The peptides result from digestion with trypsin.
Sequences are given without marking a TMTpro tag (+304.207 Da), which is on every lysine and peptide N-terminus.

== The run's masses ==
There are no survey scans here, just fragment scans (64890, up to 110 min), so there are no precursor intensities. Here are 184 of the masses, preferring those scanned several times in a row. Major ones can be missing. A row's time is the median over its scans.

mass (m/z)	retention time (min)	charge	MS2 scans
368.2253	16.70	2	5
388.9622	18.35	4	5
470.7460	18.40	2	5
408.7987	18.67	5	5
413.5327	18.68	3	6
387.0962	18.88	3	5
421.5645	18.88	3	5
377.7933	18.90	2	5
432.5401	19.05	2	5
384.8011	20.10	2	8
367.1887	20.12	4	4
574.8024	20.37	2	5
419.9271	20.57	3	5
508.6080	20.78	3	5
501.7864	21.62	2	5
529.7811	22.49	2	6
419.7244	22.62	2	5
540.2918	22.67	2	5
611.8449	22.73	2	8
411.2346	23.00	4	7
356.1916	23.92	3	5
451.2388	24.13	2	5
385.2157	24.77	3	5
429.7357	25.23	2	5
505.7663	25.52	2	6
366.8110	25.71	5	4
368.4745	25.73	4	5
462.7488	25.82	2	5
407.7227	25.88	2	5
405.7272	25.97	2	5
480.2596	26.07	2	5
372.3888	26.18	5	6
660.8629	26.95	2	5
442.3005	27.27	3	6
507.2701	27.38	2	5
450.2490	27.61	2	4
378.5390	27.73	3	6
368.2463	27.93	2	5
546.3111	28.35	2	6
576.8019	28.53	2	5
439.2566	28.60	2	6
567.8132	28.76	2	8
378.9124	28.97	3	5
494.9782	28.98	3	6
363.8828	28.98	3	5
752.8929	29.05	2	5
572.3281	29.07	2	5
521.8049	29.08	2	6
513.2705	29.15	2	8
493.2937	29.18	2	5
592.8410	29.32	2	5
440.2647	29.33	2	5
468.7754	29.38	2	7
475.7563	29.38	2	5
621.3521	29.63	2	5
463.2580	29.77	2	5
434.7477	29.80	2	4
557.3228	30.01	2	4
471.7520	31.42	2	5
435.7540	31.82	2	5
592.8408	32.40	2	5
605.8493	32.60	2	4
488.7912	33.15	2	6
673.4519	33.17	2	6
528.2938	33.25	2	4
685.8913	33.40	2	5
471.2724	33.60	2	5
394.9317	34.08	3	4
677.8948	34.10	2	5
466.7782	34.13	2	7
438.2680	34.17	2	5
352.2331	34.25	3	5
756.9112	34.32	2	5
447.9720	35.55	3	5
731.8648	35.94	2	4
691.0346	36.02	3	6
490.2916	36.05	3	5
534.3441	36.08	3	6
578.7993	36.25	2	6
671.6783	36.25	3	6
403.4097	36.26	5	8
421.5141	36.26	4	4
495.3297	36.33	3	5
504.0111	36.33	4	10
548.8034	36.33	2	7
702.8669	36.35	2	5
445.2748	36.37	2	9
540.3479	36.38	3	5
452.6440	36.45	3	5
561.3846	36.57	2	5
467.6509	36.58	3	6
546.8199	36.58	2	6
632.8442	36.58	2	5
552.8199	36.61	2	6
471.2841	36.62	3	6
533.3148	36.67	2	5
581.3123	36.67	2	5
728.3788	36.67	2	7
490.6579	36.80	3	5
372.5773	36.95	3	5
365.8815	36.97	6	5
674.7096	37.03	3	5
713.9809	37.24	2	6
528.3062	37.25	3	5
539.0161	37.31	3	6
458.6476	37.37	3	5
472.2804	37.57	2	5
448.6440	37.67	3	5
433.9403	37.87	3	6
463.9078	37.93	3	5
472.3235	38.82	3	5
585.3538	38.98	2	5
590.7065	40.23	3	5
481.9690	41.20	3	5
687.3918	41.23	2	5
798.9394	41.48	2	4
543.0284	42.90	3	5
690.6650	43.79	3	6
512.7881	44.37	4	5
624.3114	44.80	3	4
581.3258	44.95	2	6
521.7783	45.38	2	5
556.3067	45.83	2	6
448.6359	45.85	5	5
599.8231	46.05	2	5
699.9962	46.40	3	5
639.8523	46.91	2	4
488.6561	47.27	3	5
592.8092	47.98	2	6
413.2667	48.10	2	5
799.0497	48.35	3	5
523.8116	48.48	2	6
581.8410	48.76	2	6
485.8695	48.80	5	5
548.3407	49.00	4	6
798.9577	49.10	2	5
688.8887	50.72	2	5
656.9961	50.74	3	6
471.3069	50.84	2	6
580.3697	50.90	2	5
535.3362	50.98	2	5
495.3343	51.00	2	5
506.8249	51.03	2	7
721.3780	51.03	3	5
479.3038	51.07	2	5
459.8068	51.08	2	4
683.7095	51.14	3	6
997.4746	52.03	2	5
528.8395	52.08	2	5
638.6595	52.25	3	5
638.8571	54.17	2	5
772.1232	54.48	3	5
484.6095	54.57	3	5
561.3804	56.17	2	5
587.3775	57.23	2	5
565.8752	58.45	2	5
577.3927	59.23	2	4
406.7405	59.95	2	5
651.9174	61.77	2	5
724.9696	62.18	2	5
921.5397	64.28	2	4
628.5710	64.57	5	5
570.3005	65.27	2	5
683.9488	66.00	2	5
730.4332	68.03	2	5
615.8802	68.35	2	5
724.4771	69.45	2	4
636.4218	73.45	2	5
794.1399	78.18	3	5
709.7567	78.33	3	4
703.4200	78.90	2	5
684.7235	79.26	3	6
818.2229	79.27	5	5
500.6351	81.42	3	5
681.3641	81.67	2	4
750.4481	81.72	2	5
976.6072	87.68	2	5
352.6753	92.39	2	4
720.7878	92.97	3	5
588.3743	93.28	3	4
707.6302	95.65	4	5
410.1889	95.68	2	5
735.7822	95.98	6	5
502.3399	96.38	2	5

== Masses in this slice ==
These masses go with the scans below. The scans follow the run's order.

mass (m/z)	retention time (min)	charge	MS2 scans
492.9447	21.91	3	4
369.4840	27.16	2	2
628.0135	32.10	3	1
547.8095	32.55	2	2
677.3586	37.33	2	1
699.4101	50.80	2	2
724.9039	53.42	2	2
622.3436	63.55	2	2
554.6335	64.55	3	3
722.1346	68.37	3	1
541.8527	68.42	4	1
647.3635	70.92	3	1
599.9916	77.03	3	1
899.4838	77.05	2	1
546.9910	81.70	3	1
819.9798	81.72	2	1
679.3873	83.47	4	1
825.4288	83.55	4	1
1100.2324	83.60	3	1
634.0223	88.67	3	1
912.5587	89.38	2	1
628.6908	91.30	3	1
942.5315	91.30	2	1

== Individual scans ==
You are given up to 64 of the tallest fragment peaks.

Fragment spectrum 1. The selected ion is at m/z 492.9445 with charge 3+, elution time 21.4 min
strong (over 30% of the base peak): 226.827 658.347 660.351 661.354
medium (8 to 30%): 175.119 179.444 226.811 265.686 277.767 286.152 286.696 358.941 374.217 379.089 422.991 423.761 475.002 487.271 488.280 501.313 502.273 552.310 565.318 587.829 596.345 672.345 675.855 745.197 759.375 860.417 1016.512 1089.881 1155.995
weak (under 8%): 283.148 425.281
Identified fragments: y1+ (175.119), y3+ (374.217), y4+ (502.273), y6+ (759.375), y7+ (860.417), y9+ (1016.512), b5++ (423.761), b6++ (488.280), b7++ (552.310), b8++ (587.829), y2-NH3+ (286.152), b2-NH3+ (501.313), p-NH3+++ (487.271)
Possible sequences: {"RGVTQEQAQR": "99%"}

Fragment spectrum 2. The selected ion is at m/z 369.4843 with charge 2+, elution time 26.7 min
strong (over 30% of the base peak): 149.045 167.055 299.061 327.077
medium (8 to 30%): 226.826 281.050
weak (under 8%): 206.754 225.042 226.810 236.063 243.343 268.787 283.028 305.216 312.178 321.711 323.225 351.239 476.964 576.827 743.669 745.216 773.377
Identified fragments: none made
Possible sequences: unassigned

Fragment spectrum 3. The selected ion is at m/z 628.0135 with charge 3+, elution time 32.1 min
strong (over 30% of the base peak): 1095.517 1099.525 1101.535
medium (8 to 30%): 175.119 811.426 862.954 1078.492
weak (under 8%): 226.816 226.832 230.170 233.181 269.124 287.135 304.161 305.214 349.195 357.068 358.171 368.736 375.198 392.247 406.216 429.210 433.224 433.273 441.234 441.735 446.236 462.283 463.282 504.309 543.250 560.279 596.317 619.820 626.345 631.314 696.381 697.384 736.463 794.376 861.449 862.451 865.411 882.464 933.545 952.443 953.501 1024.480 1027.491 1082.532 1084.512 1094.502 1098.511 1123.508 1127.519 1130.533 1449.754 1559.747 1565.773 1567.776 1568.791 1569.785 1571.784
Identified fragments: y1+ (175.119), y2+ (304.161), y3+ (736.463), y3++ (368.736), y10+ (1449.754), b1+ (433.273), b2+ (504.309), y2-NH3+ (287.135), intact tag (305.214)
Possible sequences: {"QAQQAAEDKER": "90%"}
Further peaks fit a co-eluting peptide: SAYANAAER, 2+, precursor 628.83. Ions: y3+ (375.198), y4+ (446.236), b2+ (463.282), y5+ (560.279), b3+ (626.345), y6+ (631.314), b4+ (697.384), y7+ (794.376), b5+ (811.426), y8+ (865.411), b6+ (882.464), b7+ (953.501)

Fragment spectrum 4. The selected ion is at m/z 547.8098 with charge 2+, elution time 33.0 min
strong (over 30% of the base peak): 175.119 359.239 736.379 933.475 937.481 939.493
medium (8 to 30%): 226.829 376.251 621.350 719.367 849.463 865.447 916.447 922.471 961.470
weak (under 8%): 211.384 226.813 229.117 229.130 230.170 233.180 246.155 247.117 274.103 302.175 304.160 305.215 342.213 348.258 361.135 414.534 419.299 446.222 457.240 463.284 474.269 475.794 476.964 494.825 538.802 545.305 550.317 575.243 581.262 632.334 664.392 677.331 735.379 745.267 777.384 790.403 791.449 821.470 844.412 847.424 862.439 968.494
Identified fragments: y1+ (175.119), y2+ (246.155), y3+ (359.239), y4+ (474.269), y5+ (545.305), y6+ (632.334), y7+ (719.367), b1+ (376.251), b2+ (463.284), b3+ (550.317), b4+ (621.350), b5+ (736.379), b6+ (849.463), y2-NH3+ (229.130), y3-NH3+ (342.213), y4-NH3+ (457.240), a1+ (348.258), a6+ (821.470), p-H2O++ (538.802), internal DI (229.117), internal SAD (274.103), internal SSAD (361.135), intact tag (305.215)
Possible sequences: {"ASSADIAR": "99%"}

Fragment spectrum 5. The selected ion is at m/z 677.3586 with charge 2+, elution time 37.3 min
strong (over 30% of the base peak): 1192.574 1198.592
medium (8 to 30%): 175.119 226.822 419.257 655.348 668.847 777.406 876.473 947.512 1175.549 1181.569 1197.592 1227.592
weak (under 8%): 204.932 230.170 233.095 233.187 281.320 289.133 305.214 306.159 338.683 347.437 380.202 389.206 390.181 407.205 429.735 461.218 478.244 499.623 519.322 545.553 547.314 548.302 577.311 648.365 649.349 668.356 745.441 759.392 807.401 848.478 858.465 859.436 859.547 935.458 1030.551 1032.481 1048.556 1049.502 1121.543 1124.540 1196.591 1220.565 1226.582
Identified fragments: y1+ (175.119), y2+ (306.159), y3+ (407.205), y4+ (478.244), y5+ (577.311), y7+ (807.401), y8+ (935.458), b1+ (419.257), b2+ (547.314), b4+ (777.406), b5+ (876.473), b6+ (947.512), b7+ (1048.556), y2-NH3+ (289.133), y3-NH3+ (390.181), y4-NH3+ (461.218), b4-H2O+ (759.392), b5-H2O+ (858.465), b7-H2O+ (1030.551), a2+ (519.322), a3+ (648.365), a5+ (848.478), p-H2O++ (668.356), p-NH3++ (668.847), intact tag (305.214)
Possible sequences: {"NQETVATMR": "99%"}

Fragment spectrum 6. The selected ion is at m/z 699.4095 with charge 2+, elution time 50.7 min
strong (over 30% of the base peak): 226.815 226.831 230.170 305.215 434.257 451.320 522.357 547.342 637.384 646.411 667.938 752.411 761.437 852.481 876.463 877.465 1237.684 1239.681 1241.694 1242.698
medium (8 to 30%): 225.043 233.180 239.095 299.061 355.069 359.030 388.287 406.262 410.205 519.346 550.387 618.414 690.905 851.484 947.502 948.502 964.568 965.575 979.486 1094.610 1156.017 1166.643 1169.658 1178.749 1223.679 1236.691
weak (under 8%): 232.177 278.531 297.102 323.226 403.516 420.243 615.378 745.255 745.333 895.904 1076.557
Identified fragments: y1+ (451.320), y2+ (522.357), y3+ (637.384), y4+ (752.411), y5+ (851.484), y6+ (964.568), b1+ (434.257), b2+ (547.342), b3+ (646.411), b4+ (761.437), b5+ (876.463), b6+ (947.502), a1+ (406.262), a2+ (519.346), a3+ (618.414), intact tag (305.215)
Possible sequences: {"EIVDDAK": "99%"}

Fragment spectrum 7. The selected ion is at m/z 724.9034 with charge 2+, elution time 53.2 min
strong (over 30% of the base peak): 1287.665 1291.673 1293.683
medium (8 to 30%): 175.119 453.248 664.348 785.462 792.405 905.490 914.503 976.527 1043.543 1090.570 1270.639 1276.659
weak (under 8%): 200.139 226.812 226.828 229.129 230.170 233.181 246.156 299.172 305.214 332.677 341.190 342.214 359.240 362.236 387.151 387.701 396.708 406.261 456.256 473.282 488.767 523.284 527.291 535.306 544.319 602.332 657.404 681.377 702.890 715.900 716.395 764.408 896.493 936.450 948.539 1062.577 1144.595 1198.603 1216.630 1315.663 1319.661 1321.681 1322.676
Identified fragments: y1+ (175.119), y2+ (246.156), y3+ (359.240), y4+ (473.282), y5+ (544.319), y6+ (657.404), y7+ (785.462), y8+ (914.503), y9+ (1043.543), b1+ (406.261), b2+ (535.306), b3+ (664.348), b4+ (792.405), b5+ (905.490), b6+ (976.527), b7+ (1090.570), y2-NH3+ (229.129), y3-NH3+ (342.214), y4-NH3+ (456.256), y5-NH3+ (527.291), y8-H2O+ (896.493), a4+ (764.408), a7+ (1062.577), p-H2O++ (715.900), p-NH3++ (716.395), internal LAN (299.172), internal EEQ (387.151), intact tag (305.214)
Possible sequences: {"TEEQLANIAR": "99%"}

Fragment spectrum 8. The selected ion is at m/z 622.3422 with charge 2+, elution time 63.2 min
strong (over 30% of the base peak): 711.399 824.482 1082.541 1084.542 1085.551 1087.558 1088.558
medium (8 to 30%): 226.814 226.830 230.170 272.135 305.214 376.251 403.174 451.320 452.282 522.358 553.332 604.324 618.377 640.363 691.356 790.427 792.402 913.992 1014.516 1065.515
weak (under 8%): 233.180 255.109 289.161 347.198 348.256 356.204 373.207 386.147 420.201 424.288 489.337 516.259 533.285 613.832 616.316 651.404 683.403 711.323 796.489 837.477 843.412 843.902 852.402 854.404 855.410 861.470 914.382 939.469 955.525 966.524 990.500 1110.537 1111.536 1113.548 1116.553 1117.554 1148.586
Identified fragments: y2+ (289.161), y3+ (420.201), y4+ (533.285), y5+ (604.324), y6+ (691.356), y7+ (792.402), b1+ (452.282), b2+ (553.332), b3+ (640.363), b4+ (711.399), b5+ (824.482), b6+ (955.525), y2-NH3+ (272.135), y3-NH3+ (403.174), y4-NH3+ (516.259), a1+ (424.288), a4+ (683.403), a5+ (796.489), p-NH3++ (613.832), internal TSAL (373.207), intact tag (305.214)
Possible sequences: {"FTSALMNR": "99%"}

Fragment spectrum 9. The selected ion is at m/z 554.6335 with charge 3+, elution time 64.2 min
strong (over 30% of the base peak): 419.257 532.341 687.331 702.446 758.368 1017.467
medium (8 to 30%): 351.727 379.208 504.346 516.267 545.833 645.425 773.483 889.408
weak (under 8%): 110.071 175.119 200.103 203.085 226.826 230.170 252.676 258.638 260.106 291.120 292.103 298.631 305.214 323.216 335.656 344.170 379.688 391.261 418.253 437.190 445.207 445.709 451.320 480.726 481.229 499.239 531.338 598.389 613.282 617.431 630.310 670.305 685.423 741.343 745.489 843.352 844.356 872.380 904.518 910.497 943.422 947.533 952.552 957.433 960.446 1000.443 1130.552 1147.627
Identified fragments: y1+ (175.119), y3+ (379.208), y4+ (516.267), y4++ (258.638), y5+ (630.310), y6+ (687.331), y6++ (344.170), y7+ (758.368), y7++ (379.688), y8+ (889.408), y8++ (445.207), y9+ (960.446), y9++ (480.726), y10+ (1017.467), y11+ (1130.552), b1+ (419.257), b2+ (532.341), b3+ (645.425), b4+ (702.446), b5+ (773.483), b6+ (904.518), y4-NH3+ (499.239), y5-NH3+ (613.282), y6-NH3+ (670.305), y6-NH3++ (335.656), y7-NH3+ (741.343), y8-NH3+ (872.380), y9-NH3+ (943.422), y10-NH3+ (1000.443), b4-NH3+ (685.423), a1+ (391.261), a2+ (504.346), a3+ (617.431), a5+ (745.489), internal AM (203.085), internal GAM (260.106), immonium H (110.071), intact tag (305.214), y8++ iso1 (445.709), y9++ iso1 (481.229)
Possible sequences: {"NIIGAMAGNHGFR": "99%"}

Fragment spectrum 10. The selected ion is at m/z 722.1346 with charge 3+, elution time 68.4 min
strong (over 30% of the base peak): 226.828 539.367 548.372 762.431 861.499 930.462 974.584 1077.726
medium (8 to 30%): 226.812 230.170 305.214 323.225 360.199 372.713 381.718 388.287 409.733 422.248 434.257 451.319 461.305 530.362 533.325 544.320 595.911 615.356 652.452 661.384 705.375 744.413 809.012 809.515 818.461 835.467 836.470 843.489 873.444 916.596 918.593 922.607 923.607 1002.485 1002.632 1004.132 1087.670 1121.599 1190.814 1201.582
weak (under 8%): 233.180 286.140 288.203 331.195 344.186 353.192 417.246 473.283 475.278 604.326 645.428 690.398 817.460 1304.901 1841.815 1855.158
Identified fragments: y1+ (451.319), y2+ (548.372), y4+ (1077.726), y4++ (539.367), y5+ (1190.814), y5++ (595.911), y6++ (652.452), b1+ (434.257), b2+ (533.325), b3+ (661.384), b4+ (762.431), b5+ (861.499), b6+ (974.584), b7+ (1087.670), b9++ (809.012), y2-H2O+ (530.362), b5-H2O+ (843.489), intact tag (305.214), b9++ iso1 (809.515)
Possible sequences: {"EVQTVLLPKPK": "99%"}

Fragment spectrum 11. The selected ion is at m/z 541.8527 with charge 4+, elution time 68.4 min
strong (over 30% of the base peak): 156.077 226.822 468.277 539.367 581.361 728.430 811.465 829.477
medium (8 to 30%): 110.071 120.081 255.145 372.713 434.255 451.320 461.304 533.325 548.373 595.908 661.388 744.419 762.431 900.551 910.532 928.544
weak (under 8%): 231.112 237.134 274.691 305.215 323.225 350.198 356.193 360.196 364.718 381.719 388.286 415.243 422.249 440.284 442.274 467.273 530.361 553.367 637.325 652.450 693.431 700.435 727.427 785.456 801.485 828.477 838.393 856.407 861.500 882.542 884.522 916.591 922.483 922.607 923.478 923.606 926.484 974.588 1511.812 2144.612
The same neutral mass as scan 10, in a different charge state and at about the same time. Recurring here: scan 10's b4+, b5+, b6+, y1+, y2+, y4++, y5++ and y6++.
Identified fragments: y1+ (451.320), y2+ (548.373), y2++ (274.691), y4++ (539.367), y5++ (595.908), y6++ (652.450), b1+ (434.255), b2+ (533.325), b3+ (661.388), b4+ (762.431), b5+ (861.500), b6+ (974.588), y2-H2O+ (530.361), b4-H2O+ (744.419), intact tag (305.215)
Possible sequences: {"EVQTVLLPKPK": "99%"}

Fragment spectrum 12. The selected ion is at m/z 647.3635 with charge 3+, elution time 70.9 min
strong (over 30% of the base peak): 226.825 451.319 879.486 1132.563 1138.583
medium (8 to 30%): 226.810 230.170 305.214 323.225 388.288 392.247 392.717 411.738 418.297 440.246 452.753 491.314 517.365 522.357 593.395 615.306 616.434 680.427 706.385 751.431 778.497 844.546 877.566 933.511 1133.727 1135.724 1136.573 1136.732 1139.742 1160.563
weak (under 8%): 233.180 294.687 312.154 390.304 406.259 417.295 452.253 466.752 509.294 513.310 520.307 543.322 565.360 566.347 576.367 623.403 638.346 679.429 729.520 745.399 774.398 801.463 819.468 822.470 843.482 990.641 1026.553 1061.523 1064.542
Identified fragments: y1+ (451.319), y2+ (522.357), y3+ (593.395), y4+ (680.427), y5+ (843.482), b1+ (392.247), b2+ (491.314), b4+ (751.431), b5+ (822.470), b6+ (879.486), b7+ (1026.553), y3-NH3+ (576.367), intact tag (305.214)
Possible sequences: {"SVPYAGFAYSAAK": "99%"}

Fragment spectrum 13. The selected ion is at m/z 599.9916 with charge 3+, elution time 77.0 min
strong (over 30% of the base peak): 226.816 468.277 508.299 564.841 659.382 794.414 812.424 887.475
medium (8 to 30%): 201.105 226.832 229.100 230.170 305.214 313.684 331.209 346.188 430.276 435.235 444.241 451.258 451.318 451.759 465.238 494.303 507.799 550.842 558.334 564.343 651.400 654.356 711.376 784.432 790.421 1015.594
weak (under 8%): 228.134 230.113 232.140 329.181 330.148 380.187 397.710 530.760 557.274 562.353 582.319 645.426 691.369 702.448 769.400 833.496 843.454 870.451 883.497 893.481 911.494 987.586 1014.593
Identified fragments: y2+ (232.140), y3+ (331.209), y4+ (430.276), y5+ (558.334), y6+ (659.382), y7+ (790.421), y8+ (887.475), y8++ (444.241), b1+ (468.277), b2+ (654.356), b3+ (711.376), b4+ (812.424), b5+ (911.494), y8-NH3+ (870.451), y8-H2O++ (435.235), b4-H2O+ (794.414), b5-H2O+ (893.481), a4+ (784.432), a5+ (883.497), internal PM-CO (201.105), internal QV (228.134), internal PM (229.100), internal TQ (230.113), internal TQV (329.181), internal PMT (330.148), internal PMTQV (557.274), intact tag (305.214)
Possible sequences: {"YWGTVPMTQVVGR": "99%"}

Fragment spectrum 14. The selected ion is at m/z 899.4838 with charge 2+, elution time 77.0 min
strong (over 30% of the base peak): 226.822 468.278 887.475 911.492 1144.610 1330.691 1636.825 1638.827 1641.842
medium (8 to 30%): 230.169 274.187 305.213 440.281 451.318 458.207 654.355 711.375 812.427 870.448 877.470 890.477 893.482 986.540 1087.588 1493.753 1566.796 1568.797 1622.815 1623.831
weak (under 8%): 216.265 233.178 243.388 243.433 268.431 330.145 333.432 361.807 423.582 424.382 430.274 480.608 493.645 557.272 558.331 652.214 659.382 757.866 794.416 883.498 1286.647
Same neutral mass as scan 13, at another charge and at about the same time. Shared peaks include scan 13's b2+, b3+, b4+, b5+, y4+, y5+, y6+ and y8+.
Identified fragments: y4+ (430.274), y5+ (558.331), y6+ (659.382), y8+ (887.475), y9+ (986.540), y10+ (1087.588), y11+ (1144.610), y12+ (1330.691), b1+ (468.278), b2+ (654.355), b3+ (711.375), b4+ (812.427), b5+ (911.492), y8-NH3+ (870.448), b4-H2O+ (794.416), b5-H2O+ (893.482), a1+ (440.281), a5+ (883.498), p-H2O++ (890.477), internal PMT (330.145), internal PMTQ (458.207), internal PMTQV (557.272), intact tag (305.213)
Possible sequences: {"YWGTVPMTQVVGR": "99%"}

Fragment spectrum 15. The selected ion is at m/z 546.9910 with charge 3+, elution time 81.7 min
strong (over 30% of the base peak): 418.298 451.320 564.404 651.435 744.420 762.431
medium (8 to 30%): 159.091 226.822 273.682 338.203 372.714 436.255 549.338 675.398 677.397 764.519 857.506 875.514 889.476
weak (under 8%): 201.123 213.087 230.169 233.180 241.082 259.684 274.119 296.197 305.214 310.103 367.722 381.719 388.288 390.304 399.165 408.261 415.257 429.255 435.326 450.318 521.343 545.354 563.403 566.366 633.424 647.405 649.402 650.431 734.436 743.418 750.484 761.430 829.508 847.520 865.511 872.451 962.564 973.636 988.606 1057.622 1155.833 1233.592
Identified fragments: y1+ (451.320), y2+ (564.404), y3+ (750.484), y4+ (865.511), y5+ (962.564), b1+ (436.255), b2+ (549.338), b3+ (677.397), b5+ (889.476), b5-NH3+ (872.451), a1+ (408.261), a2+ (521.343), a3+ (649.402), internal PDW (399.165), immonium W (159.091), intact tag (305.214)
Possible sequences: {"MIQPDWLK": "99%"}
Further peaks fit a co-eluting peptide: IQESILSLK, 3+, precursor 547.01. Ions: y3+ (651.435), b3+ (675.398), b4+ (762.431), y4+ (764.519), b5+ (875.514), b6+ (988.606)

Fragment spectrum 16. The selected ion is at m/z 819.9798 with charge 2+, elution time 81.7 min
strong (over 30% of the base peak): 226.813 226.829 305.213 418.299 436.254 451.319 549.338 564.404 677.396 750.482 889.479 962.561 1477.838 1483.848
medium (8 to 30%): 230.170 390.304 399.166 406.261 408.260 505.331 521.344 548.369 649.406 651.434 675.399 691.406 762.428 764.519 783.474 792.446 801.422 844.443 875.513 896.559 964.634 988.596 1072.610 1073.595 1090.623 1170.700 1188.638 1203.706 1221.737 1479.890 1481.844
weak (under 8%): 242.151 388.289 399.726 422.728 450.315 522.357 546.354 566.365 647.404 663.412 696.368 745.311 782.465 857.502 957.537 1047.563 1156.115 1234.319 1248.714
The same neutral mass as scan 15, in a different charge state and at about the same time. The peaks in common include scan 15's b1+, b2+, b3+, b5+, y1+, y2+, y3+ and y5+.
Identified fragments: y1+ (451.319), y2+ (564.404), y3+ (750.482), y5+ (962.561), y6+ (1090.623), y7+ (1203.706), b1+ (436.254), b2+ (549.338), b3+ (677.396), b5+ (889.479), b7+ (1188.638), y6-H2O+ (1072.610), y6-NH3+ (1073.595), a1+ (408.260), a2+ (521.344), a3+ (649.406), internal IQ (242.151), internal PDW (399.166), intact tag (305.213)
Possible sequences: {"MIQPDWLK": "99%"}

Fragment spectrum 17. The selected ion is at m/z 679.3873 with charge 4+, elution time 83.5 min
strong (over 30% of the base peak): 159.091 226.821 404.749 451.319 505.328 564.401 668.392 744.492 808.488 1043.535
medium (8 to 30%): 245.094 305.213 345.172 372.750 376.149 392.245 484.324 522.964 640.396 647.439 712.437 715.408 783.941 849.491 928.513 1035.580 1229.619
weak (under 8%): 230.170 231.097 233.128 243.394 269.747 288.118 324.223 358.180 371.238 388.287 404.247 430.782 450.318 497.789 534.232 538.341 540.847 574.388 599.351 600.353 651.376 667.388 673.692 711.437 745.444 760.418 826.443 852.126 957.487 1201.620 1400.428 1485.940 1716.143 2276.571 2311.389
Identified fragments: y4+ (484.324), y5+ (599.351), y6+ (712.437), y7+ (849.491), y8+ (1035.580), b4++ (540.847), b7++ (715.408), b8++ (783.941), b8+++ (522.964), immonium W (159.091), intact tag (305.213)
Possible sequences: {"TIKEYADHIWHIDPVRL": "99%"}
Further peaks fit a co-eluting peptide: SIYPYDWPM(ox)IK, 3+, precursor 679.70. Ions: y1+ (451.319), b2+ (505.328), y2+ (564.401), b3+ (668.392), y3+ (711.437), y4+ (808.488), b5+ (928.513), b6+ (1043.535), b7+ (1229.619)

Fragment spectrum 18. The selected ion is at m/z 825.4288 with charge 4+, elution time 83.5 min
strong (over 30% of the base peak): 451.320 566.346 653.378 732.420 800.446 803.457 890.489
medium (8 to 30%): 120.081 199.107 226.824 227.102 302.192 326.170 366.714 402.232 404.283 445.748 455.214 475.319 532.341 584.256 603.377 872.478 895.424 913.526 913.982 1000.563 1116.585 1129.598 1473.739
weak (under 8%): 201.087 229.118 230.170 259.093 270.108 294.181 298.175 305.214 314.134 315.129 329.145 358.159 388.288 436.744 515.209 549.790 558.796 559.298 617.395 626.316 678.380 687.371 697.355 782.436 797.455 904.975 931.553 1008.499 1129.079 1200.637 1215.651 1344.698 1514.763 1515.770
Identified fragments: y1+ (451.320), y2+ (566.346), y3+ (653.378), y4+ (800.446), y5+ (913.526), y6+ (1000.563), y7+ (1129.598), y8+ (1200.637), y11+ (1514.763), b1+ (404.283), b2+ (475.319), b3+ (532.341), b4+ (603.377), b5+ (732.420), b6+ (803.457), b7+ (890.489), b9+ (1116.585), b10+ (1215.651), b11+ (1344.698), b12+ (1473.739), y4-H2O+ (782.436), b7-H2O+ (872.478), internal PT (199.107), internal AE (201.087), internal PE (227.102), internal EV (229.118), internal EE (259.093), internal SPE (314.134), internal GEQ (315.129), internal PEV (326.170), internal EQA (329.145), internal EVE (358.159), internal PEVE (455.214), internal PEVEE (584.256), internal PTIGEQ (626.316), immonium F (120.081), intact tag (305.214), y11+ iso1 (1515.770)
Possible sequences: {"VAGAEASPEVEEPTIGEQAESLFSDK": "99%"}

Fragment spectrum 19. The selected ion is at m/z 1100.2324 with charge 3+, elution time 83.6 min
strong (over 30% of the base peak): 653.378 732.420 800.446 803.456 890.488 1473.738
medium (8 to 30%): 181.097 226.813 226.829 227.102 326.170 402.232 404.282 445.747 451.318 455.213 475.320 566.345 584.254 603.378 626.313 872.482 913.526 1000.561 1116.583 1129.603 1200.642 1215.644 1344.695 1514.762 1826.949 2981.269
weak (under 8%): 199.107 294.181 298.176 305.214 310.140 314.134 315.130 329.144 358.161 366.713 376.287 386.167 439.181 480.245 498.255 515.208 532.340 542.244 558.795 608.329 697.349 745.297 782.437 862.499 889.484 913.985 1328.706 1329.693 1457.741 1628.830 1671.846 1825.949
The same neutral mass as scan 18, at another charge and at about the same time. The peaks in common include scan 18's y2+, y3+, y4+, y5+, y6+, y7+, y8+ and y11+.
Identified fragments: y1+ (451.318), y2+ (566.345), y3+ (653.378), y4+ (800.446), y5+ (913.526), y6+ (1000.561), y7+ (1129.603), y8+ (1200.642), y9+ (1328.706), y10+ (1457.741), y11+ (1514.762), y14+ (1825.949), b1+ (404.282), b2+ (475.320), b3+ (532.340), b4+ (603.378), b5+ (732.420), b6+ (803.456), b7+ (890.488), b9+ (1116.583), b10+ (1215.644), b11+ (1344.695), b12+ (1473.738), b14+ (1671.846), y4-H2O+ (782.437), b7-H2O+ (872.482), a1+ (376.287), a7+ (862.499), internal PT-H2O (181.097), internal PT (199.107), internal PE (227.102), internal SPE (314.134), internal GEQ (315.130), internal PEV (326.170), internal EQA (329.144), internal EVE (358.161), internal GEQA (386.167), internal PEVE (455.213), internal PTIGE (498.255), internal PEVEE (584.254), internal PTIGEQ (626.313), intact tag (305.214), y14+ iso1 (1826.949)
Possible sequences: {"VAGAEASPEVEEPTIGEQAESLFSDK": "99%"}

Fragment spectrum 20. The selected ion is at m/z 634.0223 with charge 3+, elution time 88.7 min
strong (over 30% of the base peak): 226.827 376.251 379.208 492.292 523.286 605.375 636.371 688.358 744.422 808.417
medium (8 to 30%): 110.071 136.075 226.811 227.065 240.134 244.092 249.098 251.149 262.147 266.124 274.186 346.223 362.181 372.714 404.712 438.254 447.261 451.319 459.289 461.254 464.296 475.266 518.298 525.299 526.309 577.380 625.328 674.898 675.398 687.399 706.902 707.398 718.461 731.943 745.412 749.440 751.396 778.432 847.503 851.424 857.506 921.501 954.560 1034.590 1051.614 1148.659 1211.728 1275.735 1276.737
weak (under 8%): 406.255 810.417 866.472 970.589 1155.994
Identified fragments: y5+ (625.328), y7+ (866.472), b1+ (376.251), b2+ (523.286), b3+ (636.371), b4+ (751.396), b5+ (808.417), b6+ (921.501), b7+ (1034.590), b9+ (1275.735), b10++ (706.902), y2-H2O+ (244.092), b2-CH4SO+ (459.289), b4-CH4SO+ (687.399), b5-CH4SO+ (744.422), b6-CH4SO+ (857.506), b7-CH4SO+ (970.589), b9-CH4SO+ (1211.728), internal LQH (379.208), internal LLQH (492.292), immonium H (110.071), b10++ iso1 (707.398), b9+ iso1 (1276.737)
Possible sequences: {"AM(ox)LN(deam)GILLQHLLEN": "99%"}

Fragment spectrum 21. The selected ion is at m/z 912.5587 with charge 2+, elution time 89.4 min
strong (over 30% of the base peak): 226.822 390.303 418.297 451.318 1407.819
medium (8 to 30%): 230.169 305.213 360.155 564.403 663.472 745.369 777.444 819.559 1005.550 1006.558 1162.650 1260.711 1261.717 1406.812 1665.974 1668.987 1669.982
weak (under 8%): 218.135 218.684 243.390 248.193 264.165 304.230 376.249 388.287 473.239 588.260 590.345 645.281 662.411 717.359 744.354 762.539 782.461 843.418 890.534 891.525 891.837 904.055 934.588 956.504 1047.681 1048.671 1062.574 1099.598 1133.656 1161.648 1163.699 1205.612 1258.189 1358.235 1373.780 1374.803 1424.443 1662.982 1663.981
Identified fragments: y1+ (451.318), y2+ (564.403), y3+ (663.472), y4+ (762.539), y5+ (819.559), y6+ (934.588), y7+ (1047.681), y10+ (1406.812), b1+ (418.297), b3+ (662.411), b4+ (777.444), b5+ (890.534), b6+ (1005.550), b7+ (1062.574), b8+ (1161.648), b9+ (1260.711), b10+ (1373.780), a1+ (390.303), a8+ (1133.656), p-NH3++ (904.055), internal PFD (360.155), internal PFDI (473.239), internal PFDID (588.260), internal PFDIDG (645.281), intact tag (305.213), b9+ iso1 (1261.717)
Possible sequences: {"LPFDIDGVVIK": "99%"}

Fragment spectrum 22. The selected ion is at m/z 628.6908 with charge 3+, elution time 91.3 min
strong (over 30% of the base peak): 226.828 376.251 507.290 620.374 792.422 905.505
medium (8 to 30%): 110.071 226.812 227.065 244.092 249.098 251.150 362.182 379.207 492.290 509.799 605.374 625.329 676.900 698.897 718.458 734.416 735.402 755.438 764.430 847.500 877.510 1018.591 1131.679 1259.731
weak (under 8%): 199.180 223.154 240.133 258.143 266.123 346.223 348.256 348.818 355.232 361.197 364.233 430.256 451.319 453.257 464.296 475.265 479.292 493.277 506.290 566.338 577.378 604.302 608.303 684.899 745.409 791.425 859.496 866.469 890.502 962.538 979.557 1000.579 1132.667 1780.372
Compared with scan 20, this peptide measures about 15.99 Da lighter. Shared peaks include scan 20's b1+, y5+ and y7+. Shifted by that mass: that scan's b2+ to 507.290, b3+ to 620.374, b4+ to 735.402, b5+ to 792.422, b6+ to 905.505.
Identified fragments: y5+ (625.329), y7+ (866.469), y8+ (979.557), b1+ (376.251), b2+ (507.290), b3+ (620.374), b4+ (735.402), b5+ (792.422), b6+ (905.505), b7+ (1018.591), b8+ (1131.679), b9+ (1259.731), b10++ (698.897), b11++ (755.438), y2-H2O+ (244.092), y5-NH3+ (608.303), b7-H2O+ (1000.579), a1+ (348.256), a2+ (479.292), a5+ (764.430), a6+ (877.510), internal HL-CO (223.154), internal HL (251.150), internal QH (266.123), internal LLQ (355.232), internal HLL (364.233), internal LQH (379.207), internal LLQH (492.290), internal HLLE (493.277), immonium H (110.071)
Possible sequences: {"AMLN(deam)GILLQHLLEN": "98%"}

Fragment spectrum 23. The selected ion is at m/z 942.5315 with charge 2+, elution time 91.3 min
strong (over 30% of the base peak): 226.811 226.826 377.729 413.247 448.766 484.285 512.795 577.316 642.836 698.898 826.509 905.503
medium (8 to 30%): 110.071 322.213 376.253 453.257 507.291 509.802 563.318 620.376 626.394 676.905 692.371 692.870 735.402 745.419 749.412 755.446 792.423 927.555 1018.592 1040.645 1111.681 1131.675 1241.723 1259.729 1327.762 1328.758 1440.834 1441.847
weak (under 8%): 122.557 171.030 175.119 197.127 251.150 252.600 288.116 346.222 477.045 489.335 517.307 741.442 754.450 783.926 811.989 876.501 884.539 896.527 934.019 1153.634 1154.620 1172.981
Same neutral mass as scan 22, in a different charge state and at about the same time. Recurring here: scan 22's b4+, b5+, b6+, b7+, b8+, b9+, b10++ and b11++.
Identified fragments: b1+ (376.253), b2+ (507.291), b3+ (620.376), b4+ (735.402), b5+ (792.423), b6+ (905.503), b7+ (1018.592), b8+ (1131.675), b9+ (1259.729), b10++ (698.898), b11++ (755.446), b12++ (811.989), b13++ (876.501), b9-H2O+ (1241.723), p-NH3++ (934.019), immonium H (110.071)
Possible sequences: {"AMLN(deam)GILLQHLLEN": "99%"}

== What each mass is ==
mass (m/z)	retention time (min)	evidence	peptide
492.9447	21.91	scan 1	RGVTQEQAQR
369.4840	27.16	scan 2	unlabelled
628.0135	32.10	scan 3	QAQQAAEDKER
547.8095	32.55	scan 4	ASSADIAR
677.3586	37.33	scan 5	NQETVATMR
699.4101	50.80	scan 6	EIVDDAK
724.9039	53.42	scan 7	TEEQLANIAR
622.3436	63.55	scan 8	FTSALMNR
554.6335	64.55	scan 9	NIIGAMAGNHGFR
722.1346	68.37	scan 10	EVQTVLLPKPK
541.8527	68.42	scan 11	EVQTVLLPKPK
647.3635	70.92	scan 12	SVPYAGFAYSAAK
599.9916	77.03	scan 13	YWGTVPMTQVVGR
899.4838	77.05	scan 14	YWGTVPMTQVVGR
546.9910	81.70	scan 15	MIQPDWLK
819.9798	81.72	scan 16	MIQPDWLK
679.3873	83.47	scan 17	TIKEYADHIWHIDPVRL
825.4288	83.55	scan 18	VAGAEASPEVEEPTIGEQAESLFSDK
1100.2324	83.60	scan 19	VAGAEASPEVEEPTIGEQAESLFSDK
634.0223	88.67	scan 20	AM(ox)LN(deam)GILLQHLLEN
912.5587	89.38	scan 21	LPFDIDGVVIK
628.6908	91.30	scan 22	AMLN(deam)GILLQHLLEN
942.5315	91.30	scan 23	AMLN(deam)GILLQHLLEN